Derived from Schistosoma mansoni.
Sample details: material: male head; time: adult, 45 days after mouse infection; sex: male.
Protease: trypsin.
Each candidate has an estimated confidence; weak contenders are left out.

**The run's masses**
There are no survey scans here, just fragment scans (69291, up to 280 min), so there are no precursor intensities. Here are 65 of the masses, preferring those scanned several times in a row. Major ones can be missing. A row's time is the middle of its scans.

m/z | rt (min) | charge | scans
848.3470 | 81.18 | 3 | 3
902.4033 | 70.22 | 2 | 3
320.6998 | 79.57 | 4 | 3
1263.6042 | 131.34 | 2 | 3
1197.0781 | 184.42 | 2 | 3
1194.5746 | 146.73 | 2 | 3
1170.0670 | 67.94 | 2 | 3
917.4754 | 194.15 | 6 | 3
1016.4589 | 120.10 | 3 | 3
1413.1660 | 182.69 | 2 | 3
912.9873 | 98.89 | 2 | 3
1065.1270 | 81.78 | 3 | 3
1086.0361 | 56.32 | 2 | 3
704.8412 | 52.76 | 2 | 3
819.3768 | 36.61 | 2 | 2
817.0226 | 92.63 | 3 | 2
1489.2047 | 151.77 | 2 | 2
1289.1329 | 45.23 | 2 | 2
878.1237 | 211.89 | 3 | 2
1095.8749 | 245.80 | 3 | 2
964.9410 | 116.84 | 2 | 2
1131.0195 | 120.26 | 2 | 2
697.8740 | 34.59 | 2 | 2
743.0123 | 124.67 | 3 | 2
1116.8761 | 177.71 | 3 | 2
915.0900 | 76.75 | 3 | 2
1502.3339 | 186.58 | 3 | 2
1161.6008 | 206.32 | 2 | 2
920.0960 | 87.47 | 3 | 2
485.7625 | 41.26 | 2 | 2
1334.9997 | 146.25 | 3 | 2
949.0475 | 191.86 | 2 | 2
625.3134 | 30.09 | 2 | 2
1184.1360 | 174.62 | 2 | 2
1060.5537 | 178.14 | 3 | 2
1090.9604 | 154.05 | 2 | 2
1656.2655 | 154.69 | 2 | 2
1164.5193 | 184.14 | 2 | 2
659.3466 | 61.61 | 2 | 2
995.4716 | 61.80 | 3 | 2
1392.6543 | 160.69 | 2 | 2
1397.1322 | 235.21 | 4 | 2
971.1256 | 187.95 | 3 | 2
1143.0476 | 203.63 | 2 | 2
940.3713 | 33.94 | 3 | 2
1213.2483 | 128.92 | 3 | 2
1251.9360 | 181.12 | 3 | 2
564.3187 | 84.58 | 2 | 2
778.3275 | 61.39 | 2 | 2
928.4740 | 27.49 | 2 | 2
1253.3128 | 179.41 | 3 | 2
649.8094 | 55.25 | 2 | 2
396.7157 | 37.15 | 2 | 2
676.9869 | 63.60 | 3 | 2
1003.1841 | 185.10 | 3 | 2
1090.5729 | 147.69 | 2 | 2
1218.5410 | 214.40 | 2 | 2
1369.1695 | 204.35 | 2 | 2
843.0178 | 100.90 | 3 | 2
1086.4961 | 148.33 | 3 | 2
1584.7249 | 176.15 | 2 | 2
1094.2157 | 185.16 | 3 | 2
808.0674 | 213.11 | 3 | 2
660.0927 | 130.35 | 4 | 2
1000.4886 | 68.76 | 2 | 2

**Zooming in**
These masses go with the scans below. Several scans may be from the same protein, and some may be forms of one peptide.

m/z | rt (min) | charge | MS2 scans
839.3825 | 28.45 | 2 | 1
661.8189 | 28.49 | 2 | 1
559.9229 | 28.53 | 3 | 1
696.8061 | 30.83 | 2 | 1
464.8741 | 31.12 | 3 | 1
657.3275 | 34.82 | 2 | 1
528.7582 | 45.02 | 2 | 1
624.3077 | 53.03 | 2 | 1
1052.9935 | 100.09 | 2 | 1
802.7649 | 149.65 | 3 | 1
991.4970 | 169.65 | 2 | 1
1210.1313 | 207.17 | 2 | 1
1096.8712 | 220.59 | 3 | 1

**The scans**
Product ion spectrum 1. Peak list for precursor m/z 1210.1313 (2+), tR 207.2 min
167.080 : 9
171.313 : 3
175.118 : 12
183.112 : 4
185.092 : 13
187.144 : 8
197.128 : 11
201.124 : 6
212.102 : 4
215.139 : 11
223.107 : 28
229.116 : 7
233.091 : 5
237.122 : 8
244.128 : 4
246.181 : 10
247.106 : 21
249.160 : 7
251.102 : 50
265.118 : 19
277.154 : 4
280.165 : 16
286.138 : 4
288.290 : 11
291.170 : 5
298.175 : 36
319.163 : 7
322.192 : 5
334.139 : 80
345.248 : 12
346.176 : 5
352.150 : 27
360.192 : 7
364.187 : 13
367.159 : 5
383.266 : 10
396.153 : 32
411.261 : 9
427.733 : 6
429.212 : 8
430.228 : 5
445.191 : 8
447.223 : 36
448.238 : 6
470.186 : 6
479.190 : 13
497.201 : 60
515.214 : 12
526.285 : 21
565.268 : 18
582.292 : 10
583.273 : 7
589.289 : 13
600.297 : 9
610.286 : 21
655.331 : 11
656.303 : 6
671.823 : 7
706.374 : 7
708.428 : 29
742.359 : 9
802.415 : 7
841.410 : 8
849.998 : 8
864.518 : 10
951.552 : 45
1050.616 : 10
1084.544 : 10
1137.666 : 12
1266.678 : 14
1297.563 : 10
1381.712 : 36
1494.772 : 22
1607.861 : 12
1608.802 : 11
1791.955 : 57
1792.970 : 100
Candidate: YSYTLPSLIDESVSGVYSLVVK - confident, 99%
Source protein: Bravo_FIGEY domain-containing protein (A0A5K4ELB7)
Annotated peaks:
- y2, 246.181
- y3, 345.248
- y6, 708.428
- y8, 864.518
- y9, 951.552
- y10, 1050.616
- y11, 1137.666
- y12, 1266.678
- y13, 1381.712
- y15, 1607.861
- y17, 1791.955
- b2, 251.102
- b4, 515.214
- b2-H2O, 233.091
- b3-H2O, 396.153
- b4-H2O, 497.201
- b5-H2O, 610.286
- a2, 223.107
- VSG internal, 244.128
- LPS-H2O internal, 280.165
- LPS internal, 298.175
- SYT-H2O internal, 334.139
- YSL-H2O internal, 346.176
- SYT internal, 352.150
- YSL internal, 364.187
- LPSL internal, 411.261
- IDES internal, 445.191
- PSLID internal, 526.285
- PSLIDE internal, 655.331
- y17 isotope, 1792.970

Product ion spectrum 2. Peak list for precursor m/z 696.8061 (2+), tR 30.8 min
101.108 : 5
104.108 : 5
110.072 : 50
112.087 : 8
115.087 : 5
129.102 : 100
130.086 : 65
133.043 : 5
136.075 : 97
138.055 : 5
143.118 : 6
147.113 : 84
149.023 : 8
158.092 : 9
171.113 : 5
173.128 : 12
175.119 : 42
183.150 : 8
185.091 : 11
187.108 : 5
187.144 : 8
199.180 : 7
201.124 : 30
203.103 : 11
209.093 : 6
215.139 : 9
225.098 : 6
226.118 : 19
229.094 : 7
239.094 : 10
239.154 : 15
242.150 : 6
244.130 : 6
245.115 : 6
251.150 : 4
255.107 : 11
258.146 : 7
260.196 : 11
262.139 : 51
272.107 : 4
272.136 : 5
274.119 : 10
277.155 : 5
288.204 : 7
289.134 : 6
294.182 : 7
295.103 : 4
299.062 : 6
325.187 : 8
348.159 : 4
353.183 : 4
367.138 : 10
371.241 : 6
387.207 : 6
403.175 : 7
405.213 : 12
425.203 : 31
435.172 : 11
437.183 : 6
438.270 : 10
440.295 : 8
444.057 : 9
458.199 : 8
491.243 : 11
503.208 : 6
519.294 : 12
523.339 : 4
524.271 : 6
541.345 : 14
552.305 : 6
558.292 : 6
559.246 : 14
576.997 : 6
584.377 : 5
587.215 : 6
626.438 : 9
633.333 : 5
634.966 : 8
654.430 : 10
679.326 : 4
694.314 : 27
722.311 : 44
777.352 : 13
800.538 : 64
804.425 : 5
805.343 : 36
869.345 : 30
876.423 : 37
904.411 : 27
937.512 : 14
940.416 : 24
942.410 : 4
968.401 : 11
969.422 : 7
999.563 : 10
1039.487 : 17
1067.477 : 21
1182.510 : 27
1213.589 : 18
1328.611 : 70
Candidate: DRGETYM[Oxidation]VYDK - confident, 99%
Source protein: Bravo_FIGEY domain-containing protein (A0A5K4ELB7)
Annotated peaks:
- y1, 147.113
- y2, 262.139
- y3, 425.203
- y4, 524.271
- b2, 272.136
- b4, 458.199
- b5, 559.246
- b6, 722.311
- b7, 869.345
- b7 2+, 435.172
- y1-H2O, 129.102
- y1-NH3, 130.086
- y2-H2O, 244.130
- y2-NH3, 245.115
- y10-CH4SO, 1213.589
- b2-NH3, 255.107
- b7-CH4SO, 805.343
- b8-CH4SO, 904.411
- b9-CH4SO, 1067.477
- b10-CH4SO, 1182.510
- a6, 694.314
- imm(K), 101.108
- imm(R-NH3), 112.087
- imm(Y), 136.075

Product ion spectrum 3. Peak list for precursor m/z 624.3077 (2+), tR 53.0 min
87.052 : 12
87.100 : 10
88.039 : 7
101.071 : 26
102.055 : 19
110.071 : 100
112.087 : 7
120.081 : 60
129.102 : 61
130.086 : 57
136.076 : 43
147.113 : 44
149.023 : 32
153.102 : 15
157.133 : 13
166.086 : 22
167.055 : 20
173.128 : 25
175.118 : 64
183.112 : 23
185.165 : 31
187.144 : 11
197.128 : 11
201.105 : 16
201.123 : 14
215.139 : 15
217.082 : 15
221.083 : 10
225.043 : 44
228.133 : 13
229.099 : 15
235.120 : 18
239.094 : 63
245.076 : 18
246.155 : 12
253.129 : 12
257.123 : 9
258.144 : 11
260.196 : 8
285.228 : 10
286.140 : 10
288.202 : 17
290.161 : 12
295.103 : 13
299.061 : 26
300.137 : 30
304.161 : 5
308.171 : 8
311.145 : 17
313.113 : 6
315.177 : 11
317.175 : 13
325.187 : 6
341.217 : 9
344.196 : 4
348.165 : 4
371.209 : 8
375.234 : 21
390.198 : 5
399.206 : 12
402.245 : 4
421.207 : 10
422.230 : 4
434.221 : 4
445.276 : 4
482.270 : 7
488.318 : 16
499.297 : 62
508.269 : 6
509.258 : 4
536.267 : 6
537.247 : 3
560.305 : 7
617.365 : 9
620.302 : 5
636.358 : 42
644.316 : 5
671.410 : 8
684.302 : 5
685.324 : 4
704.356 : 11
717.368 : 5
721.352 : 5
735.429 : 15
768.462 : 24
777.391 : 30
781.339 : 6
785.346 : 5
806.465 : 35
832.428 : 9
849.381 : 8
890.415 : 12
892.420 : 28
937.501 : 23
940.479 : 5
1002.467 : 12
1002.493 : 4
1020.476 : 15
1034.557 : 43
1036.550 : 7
Candidate: LNQDC[Carbamidomethyl]ELSIR - fairly confident, 90%
Source protein: Bravo_FIGEY domain-containing protein (A0A5K4ELB7)
Annotated peaks:
- y1, 175.118
- y2, 288.202
- y3, 375.234
- y4, 488.318
- y5, 617.365
- y6, 777.391
- y7, 892.420
- y8, 1020.476
- b2, 228.133
- y8-H2O, 1002.467
- imm(D), 88.039
- imm(Q), 101.071
- imm(E), 102.055
- imm(R-NH3), 112.087

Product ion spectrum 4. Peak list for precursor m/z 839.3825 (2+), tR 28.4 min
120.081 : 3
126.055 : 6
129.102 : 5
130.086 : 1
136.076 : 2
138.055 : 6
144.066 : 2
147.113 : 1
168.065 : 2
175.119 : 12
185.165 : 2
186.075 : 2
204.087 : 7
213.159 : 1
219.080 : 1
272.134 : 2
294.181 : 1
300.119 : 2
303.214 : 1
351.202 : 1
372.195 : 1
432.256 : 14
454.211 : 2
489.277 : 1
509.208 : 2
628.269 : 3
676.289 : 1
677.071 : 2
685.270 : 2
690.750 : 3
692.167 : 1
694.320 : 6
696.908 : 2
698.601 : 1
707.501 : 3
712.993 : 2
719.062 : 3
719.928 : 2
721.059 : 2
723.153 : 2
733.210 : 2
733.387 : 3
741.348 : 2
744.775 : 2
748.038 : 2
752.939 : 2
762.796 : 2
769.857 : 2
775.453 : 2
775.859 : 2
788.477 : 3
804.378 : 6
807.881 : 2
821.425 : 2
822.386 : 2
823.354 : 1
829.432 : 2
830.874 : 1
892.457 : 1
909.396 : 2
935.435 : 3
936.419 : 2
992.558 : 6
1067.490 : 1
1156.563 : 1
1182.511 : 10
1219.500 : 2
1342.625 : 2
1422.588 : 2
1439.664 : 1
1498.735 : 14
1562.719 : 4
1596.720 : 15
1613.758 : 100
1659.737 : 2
Candidate: DRGETYM[Oxidation]VYDKER - fairly confident, 90%
Source protein: Bravo_FIGEY domain-containing protein (A0A5K4ELB7)
Annotated peaks:
- y1, 175.119
- y3, 432.256
- y12, 1562.719
- b2, 272.134
- y7-CH4SO, 892.457
- y9-CH4SO, 1156.563
- y11-CH4SO, 1342.625
- y12-CH4SO, 1498.735
- b10-CH4SO, 1182.511
- precursor-NH3 2+, 830.874
- imm(Y), 136.076

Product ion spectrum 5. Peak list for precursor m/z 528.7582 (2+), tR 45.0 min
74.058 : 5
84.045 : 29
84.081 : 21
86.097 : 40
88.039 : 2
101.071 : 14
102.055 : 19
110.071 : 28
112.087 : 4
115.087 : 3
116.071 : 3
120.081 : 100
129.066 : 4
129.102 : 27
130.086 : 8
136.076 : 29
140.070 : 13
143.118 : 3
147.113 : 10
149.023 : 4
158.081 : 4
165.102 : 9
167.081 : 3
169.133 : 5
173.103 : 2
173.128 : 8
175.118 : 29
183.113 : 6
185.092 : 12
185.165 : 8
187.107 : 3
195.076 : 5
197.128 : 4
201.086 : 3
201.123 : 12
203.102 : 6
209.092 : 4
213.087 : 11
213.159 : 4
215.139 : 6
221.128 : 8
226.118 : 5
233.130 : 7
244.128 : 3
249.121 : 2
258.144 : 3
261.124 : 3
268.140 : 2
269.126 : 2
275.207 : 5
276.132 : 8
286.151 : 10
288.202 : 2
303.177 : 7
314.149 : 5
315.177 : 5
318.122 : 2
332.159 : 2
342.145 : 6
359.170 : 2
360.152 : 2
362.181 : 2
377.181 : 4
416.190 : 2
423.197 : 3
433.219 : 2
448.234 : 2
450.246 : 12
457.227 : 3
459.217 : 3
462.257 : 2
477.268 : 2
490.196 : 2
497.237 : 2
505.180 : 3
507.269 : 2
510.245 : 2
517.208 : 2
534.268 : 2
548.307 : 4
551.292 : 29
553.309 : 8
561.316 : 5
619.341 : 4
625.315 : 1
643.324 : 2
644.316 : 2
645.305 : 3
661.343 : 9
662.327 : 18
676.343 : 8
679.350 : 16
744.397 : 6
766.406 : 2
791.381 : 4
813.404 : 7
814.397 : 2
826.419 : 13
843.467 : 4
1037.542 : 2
Candidate: ETFQTFQR - confident, 99%
Source protein: Bravo_FIGEY domain-containing protein (A0A5K4ELB7)
Annotated peaks:
- y1, 175.118
- y2, 303.177
- y3, 450.246
- y4, 551.292
- y5, 679.350
- y6, 826.419
- y2-NH3, 286.151
- y3-NH3, 433.219
- y4-NH3, 534.268
- y5-H2O, 661.343
- y5-NH3, 662.327
- b2-H2O, 213.087
- b3-H2O, 360.152
- a1, 102.055
- a2, 203.102
- TFQ-H2O internal, 359.170
- TFQ internal, 377.181
- imm(E-H2O), 84.045
- imm(Q), 101.071
- imm(R-NH3), 112.087
- imm(F), 120.081

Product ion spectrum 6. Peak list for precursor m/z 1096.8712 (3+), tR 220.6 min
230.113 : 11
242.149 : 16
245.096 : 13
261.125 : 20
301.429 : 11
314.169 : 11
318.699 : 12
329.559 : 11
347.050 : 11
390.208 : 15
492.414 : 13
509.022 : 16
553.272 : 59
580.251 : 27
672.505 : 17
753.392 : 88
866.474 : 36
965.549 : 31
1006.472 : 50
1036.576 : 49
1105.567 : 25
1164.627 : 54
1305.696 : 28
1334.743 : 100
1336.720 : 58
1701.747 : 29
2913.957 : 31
Candidate: none found

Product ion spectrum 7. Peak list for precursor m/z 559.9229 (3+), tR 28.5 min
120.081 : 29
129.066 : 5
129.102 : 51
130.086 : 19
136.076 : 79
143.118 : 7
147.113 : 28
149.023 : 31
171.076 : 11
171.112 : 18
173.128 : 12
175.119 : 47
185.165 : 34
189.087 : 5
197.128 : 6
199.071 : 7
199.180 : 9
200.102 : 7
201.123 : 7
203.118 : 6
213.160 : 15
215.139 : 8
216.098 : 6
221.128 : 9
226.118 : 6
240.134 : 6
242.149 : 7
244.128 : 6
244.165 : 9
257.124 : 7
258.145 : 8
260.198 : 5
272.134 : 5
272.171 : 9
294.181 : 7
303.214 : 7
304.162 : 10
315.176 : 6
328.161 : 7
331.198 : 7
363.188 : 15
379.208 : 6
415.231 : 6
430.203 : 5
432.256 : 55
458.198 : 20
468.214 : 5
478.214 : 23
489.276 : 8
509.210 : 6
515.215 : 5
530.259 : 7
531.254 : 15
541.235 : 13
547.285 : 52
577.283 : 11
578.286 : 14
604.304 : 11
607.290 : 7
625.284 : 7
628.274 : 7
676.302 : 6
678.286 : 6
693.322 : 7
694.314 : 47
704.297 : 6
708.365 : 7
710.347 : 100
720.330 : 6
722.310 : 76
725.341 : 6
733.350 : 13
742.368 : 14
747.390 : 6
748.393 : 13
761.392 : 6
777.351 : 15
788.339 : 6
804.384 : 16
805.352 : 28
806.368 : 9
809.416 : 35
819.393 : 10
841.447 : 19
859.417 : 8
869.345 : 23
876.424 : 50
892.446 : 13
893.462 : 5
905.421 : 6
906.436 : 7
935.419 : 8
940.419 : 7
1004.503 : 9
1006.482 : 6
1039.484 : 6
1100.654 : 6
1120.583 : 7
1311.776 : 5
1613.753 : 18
Same neutral mass as scan 4, in a different charge state and at about the same time. Shared peaks include scan 4's b2, y1 and y3.
Candidate: DRGETYM[Oxidation]VYDKER - confident, 99%
Source protein: Bravo_FIGEY domain-containing protein (A0A5K4ELB7)
Annotated peaks:
- y1, 175.119
- y2, 304.162
- y3, 432.256
- y4, 547.285
- y5, 710.347
- y6, 809.416
- b2, 272.134
- b4, 458.198
- b6, 722.310
- b7, 869.345
- y3-NH3, 415.231
- y4-NH3, 530.259
- y5-NH3, 693.322
- y7-CH4SO, 892.446
- b5-H2O, 541.235
- b6-H2O, 704.297
- b7-CH4SO, 805.352
- a4, 430.203
- a6, 694.314
- imm(Y), 136.076

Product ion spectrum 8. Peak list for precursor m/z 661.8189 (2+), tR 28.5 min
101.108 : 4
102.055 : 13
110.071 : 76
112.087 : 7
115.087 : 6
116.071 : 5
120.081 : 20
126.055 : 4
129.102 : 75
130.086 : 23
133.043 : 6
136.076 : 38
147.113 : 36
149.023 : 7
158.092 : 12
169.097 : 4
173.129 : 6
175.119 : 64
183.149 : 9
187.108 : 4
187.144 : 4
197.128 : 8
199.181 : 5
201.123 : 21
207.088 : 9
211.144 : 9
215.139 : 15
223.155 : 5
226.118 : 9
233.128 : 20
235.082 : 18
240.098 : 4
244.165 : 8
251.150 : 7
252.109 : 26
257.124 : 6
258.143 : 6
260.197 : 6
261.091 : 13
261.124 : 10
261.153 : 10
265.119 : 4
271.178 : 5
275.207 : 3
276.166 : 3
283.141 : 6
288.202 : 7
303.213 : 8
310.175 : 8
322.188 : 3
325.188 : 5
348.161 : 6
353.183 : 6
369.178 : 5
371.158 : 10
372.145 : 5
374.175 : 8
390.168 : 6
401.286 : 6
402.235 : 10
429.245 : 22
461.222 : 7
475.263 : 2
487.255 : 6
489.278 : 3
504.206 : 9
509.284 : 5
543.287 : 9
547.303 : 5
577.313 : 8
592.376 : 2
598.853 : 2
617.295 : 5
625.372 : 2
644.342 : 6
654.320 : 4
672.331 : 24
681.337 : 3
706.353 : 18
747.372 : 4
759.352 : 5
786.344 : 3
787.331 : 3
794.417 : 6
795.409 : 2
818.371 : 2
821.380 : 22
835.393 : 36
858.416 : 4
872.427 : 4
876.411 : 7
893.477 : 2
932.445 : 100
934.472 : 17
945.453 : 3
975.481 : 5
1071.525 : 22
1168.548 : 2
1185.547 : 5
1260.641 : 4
Candidate: HNHLDEGMITR - confident, 99%
Source protein: Tegumental antigen (SmTAL5, I4EC24)
Annotated peaks:
- y1, 175.119
- y2, 276.166
- y5, 577.313
- y6, 706.353
- y7, 821.380
- y8, 934.472
- y9, 1071.525
- b2, 252.109
- y1-NH3, 158.092
- y10-NH3, 1168.548
- b2-NH3, 235.082
- b3-H2O, 371.158
- b3-NH3, 372.145
- imm(E), 102.055
- imm(H), 110.071
- imm(R-NH3), 112.087

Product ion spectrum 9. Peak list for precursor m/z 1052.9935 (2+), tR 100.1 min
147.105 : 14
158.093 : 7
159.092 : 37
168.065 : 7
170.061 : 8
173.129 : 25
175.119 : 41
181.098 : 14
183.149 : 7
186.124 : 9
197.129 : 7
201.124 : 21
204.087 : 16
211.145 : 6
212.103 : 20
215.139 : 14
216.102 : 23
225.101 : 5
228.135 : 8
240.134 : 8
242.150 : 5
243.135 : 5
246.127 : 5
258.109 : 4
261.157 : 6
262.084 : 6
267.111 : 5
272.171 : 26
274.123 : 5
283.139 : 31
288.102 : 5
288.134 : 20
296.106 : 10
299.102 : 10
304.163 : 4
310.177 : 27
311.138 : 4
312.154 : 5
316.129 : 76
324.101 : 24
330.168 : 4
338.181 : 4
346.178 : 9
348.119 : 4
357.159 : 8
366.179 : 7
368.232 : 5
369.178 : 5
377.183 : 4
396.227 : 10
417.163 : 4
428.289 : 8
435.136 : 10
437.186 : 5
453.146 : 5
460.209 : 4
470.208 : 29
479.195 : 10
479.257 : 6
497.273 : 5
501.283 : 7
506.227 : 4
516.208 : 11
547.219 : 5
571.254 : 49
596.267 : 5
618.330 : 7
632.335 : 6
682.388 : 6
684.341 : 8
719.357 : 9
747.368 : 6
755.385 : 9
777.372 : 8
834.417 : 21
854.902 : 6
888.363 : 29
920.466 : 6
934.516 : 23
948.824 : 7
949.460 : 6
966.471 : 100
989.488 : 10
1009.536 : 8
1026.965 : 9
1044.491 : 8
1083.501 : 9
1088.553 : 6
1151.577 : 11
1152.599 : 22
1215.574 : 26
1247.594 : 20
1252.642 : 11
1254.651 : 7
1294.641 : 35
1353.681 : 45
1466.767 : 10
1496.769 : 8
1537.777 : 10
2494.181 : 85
Candidate: WEYC[Carbamidomethyl]LTTGKPNAITC[Carbamidomethyl]YK - confident, 99%
Source protein: Bravo_FIGEY domain-containing protein (A0A5K4ELB7)
Annotated peaks:
- y2, 310.177
- y3, 470.208
- y4, 571.254
- y5, 684.341
- y6, 755.385
- y8, 966.471
- y10, 1151.577
- y11, 1252.642
- y12, 1353.681
- y13, 1466.767
- b2, 316.129
- b3, 479.195
- y8-NH3, 949.460
- a2, 288.134
- precursor-NH3 2+, 1044.491
- PNA internal, 283.139
- PNAI internal, 396.227
- EYC[Carbamidomethyl]-H2O internal, 435.136
- YC[Carbamidomethyl]L internal, 437.186
- EYC[Carbamidomethyl] internal, 453.146
- PNAIT internal, 497.273
- imm(W), 159.092

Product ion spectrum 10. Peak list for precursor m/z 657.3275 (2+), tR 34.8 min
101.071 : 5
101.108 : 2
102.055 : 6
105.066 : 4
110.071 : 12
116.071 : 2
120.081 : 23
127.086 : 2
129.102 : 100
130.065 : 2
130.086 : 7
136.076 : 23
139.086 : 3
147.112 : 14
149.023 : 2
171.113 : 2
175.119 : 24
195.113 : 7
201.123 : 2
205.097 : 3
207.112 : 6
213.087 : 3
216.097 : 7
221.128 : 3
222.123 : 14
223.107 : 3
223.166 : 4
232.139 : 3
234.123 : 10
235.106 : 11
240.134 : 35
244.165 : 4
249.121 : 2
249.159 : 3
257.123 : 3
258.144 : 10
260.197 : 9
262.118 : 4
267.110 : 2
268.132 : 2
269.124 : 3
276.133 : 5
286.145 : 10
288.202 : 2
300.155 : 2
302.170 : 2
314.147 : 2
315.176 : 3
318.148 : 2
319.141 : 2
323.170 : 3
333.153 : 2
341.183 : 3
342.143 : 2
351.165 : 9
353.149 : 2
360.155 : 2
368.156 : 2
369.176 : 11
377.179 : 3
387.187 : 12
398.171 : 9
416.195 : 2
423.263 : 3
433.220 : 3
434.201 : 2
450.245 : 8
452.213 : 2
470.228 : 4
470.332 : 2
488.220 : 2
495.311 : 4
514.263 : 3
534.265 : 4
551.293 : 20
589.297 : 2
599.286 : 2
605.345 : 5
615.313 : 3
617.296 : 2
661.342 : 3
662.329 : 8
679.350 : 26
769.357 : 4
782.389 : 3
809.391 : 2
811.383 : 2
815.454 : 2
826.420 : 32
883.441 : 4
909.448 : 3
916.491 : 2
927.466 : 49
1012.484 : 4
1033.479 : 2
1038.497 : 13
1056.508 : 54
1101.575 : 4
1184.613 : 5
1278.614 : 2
Against scan 5, this peptide measures about 257.14 Da heavier. Recurring here: that scan's y1, y3, y4, y5 and y6.
Candidate: EKETFQTFQR - confident, 99%
Source protein: Bravo_FIGEY domain-containing protein (A0A5K4ELB7)
Annotated peaks:
- y1, 175.119
- y3, 450.245
- y4, 551.293
- y5, 679.350
- y6, 826.420
- y7, 927.466
- y8, 1056.508
- y9, 1184.613
- b2, 258.144
- b3, 387.187
- y3-NH3, 433.220
- y4-NH3, 534.265
- y5-H2O, 661.342
- y5-NH3, 662.329
- y6-NH3, 809.391
- y7-H2O, 909.448
- y8-H2O, 1038.497
- b2-H2O, 240.134
- b3-H2O, 369.176
- b4-H2O, 470.228
- b5-H2O, 617.296
- a1, 102.055
- TF-CO internal, 221.128
- TF internal, 249.121
- FQ internal, 276.133
- TFQ internal, 377.179
- imm(Q), 101.071
- imm(K), 101.108
- imm(F), 120.081

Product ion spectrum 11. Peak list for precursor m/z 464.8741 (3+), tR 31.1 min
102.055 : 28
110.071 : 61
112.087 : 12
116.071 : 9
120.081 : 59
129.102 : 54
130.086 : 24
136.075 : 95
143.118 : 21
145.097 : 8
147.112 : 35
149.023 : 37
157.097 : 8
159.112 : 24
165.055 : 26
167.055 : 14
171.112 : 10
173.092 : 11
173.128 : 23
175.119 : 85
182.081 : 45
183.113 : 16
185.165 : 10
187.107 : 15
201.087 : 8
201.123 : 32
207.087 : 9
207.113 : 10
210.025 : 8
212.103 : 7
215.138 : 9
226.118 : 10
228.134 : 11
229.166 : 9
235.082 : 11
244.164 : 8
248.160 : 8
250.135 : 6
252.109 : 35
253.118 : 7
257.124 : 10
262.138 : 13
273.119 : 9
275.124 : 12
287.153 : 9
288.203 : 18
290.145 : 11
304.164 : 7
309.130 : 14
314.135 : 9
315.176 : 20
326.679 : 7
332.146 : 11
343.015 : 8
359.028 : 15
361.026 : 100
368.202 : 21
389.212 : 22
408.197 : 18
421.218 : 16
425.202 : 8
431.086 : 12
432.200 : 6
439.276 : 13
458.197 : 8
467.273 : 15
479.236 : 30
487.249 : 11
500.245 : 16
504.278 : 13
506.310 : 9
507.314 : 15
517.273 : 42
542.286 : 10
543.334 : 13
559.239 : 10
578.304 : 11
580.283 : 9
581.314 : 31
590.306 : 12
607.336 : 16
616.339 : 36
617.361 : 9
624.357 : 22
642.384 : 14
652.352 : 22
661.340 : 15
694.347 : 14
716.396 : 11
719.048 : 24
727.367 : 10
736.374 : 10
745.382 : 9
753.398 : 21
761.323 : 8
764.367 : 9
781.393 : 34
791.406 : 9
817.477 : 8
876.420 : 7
Same neutral mass as scan 2, at another charge and at about the same time. The peaks in common include that scan's b4, b5, y1, y2 and y3.
Candidate: DRGETYM[Oxidation]VYDK - fairly confident, 90%
Source protein: Bravo_FIGEY domain-containing protein (A0A5K4ELB7)
Annotated peaks:
- y1, 147.112
- y2, 262.138
- y3, 425.202
- b4, 458.197
- b5, 559.239
- y1-H2O, 129.102
- y1-NH3, 130.086
- imm(E), 102.055
- imm(R-NH3), 112.087
- imm(Y), 136.075

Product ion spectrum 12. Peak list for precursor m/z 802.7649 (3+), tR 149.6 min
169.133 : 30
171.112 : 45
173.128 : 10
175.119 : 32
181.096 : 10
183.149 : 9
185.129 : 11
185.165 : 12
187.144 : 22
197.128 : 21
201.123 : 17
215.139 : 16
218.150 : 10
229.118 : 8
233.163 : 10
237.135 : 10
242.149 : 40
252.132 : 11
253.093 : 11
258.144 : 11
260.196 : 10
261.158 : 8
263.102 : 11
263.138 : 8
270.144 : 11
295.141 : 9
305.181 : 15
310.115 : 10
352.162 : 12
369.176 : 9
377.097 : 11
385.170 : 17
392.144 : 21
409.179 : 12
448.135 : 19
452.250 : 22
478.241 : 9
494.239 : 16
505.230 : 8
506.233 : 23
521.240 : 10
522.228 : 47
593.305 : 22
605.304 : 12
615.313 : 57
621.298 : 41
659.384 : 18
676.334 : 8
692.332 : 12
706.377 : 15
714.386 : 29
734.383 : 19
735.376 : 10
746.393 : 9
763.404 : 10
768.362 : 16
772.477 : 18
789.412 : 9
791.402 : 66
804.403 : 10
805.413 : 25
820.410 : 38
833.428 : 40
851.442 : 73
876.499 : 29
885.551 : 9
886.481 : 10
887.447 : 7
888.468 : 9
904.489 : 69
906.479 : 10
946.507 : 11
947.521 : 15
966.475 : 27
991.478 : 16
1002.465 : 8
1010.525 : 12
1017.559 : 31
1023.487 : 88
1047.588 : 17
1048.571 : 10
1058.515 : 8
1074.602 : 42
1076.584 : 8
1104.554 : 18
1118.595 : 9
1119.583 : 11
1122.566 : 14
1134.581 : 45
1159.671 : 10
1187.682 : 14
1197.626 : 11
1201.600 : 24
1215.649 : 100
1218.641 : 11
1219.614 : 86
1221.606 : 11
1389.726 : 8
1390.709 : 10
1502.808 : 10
Candidate: LGLPTADHVLGLPVGNHVYFSAK with an M+1 precursor - fairly confident, 90%
Source protein: NADH-cytochrome b5 reductase (G4LXR9)
Annotated peaks:
- y2, 218.150
- y3, 305.181
- y4, 452.250
- y5, 615.313
- y6, 714.386
- y7, 851.442
- y11, 1218.641
- b2, 171.112
- b8, 805.413
- b9, 904.489
- b10, 1017.559
- b11, 1074.602
- b12, 1187.682
- y2-NH3, 201.123
- y7-H2O, 833.428
- y10-NH3, 1104.554
- y11-NH3, 1201.600
- b9-H2O, 886.481
- a9, 876.499
- PTA-H2O internal, 252.132
- PTA internal, 270.144
- DHV internal, 352.162
- PTAD internal, 385.170
- PTADH internal, 522.228
- PTADHV internal, 621.298

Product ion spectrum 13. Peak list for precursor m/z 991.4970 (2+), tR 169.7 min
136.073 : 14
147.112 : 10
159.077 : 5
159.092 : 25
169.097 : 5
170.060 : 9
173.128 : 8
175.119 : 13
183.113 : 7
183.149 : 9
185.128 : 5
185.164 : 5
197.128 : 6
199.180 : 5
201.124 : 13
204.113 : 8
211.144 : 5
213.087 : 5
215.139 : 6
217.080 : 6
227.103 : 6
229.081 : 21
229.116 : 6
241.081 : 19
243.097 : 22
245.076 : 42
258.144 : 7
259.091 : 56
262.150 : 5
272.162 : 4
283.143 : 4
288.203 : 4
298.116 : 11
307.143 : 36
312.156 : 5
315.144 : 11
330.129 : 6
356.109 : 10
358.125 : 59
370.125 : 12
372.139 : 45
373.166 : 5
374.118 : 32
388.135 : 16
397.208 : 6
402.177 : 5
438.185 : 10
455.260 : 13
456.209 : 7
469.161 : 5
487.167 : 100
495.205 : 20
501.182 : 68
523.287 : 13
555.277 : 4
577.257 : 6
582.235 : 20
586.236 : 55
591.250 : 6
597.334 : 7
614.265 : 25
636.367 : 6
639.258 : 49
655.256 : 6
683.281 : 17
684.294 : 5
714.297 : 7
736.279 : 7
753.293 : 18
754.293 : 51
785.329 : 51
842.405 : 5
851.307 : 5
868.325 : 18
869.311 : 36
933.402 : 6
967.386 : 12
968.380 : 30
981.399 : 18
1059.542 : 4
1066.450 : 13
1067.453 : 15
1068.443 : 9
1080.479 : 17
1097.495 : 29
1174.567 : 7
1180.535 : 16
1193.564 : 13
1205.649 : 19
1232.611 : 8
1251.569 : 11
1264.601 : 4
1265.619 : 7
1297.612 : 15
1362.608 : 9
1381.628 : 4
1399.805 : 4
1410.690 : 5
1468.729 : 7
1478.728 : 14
Candidate: WQSLFDPTNSGIITFQK - fairly confident, 90%
Source protein: Tegumental antigen (SmTAL5, I4EC24)
Annotated peaks:
- y1, 147.112
- y4, 523.287
- y5, 636.367
- y11, 1205.649
- b2, 315.144
- b3, 402.177
- y2-NH3, 258.144
- b2-NH3, 298.116
- imm(W), 159.092
Probable second peptide in the scan: MGDEDVAALVIDNGSGMC[Carbamidomethyl]K/2 at m/z 991.44, with y2 307.143, y3 438.185, y4 495.205, y5 582.235, y6 639.258, y8 868.325, y10 1080.479, y11 1193.564, y12 1264.601

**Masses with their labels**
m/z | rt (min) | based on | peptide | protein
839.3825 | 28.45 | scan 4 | DRGETYM[Oxidation]VYDKER | Bravo_FIGEY domain-containing protein (A0A5K4ELB7)
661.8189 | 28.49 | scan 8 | HNHLDEGMITR | SmTAL5
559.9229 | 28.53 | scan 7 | DRGETYM[Oxidation]VYDKER | Bravo_FIGEY domain-containing protein (A0A5K4ELB7)
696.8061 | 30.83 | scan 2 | DRGETYM[Oxidation]VYDK | Bravo_FIGEY domain-containing protein (A0A5K4ELB7)
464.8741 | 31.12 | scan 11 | DRGETYM[Oxidation]VYDK | Bravo_FIGEY domain-containing protein (A0A5K4ELB7)
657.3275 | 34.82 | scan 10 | EKETFQTFQR | Bravo_FIGEY domain-containing protein (A0A5K4ELB7)
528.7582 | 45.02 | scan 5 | ETFQTFQR | Bravo_FIGEY domain-containing protein (A0A5K4ELB7)
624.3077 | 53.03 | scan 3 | LNQDC[Carbamidomethyl]ELSIR | Bravo_FIGEY domain-containing protein (A0A5K4ELB7)
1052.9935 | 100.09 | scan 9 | WEYC[Carbamidomethyl]LTTGKPNAITC[Carbamidomethyl]YK | Bravo_FIGEY domain-containing protein (A0A5K4ELB7)
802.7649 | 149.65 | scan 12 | LGLPTADHVLGLPVGNHVYFSAK with an M+1 precursor | NADH-cytochrome b5 reductase (G4LXR9)
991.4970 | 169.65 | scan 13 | WQSLFDPTNSGIITFQK | SmTAL5
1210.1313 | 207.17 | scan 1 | YSYTLPSLIDESVSGVYSLVVK | Bravo_FIGEY domain-containing protein (A0A5K4ELB7)
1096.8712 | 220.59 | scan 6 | unknown | -

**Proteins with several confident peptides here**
- Scans 1, 2, 3, 4, 5, 7, 9, 10 and 11: 7 peptides of Bravo_FIGEY domain-containing protein (A0A5K4ELB7). These scans cover residues 224-240, 369-390, 502-511, 788-800 and 812-821 of its 940 residues.
- Scans 8 and 13: 2 peptides of Tegumental antigen (SmTAL5, I4EC24). These scans cover residues 30-57 of its 172 residues.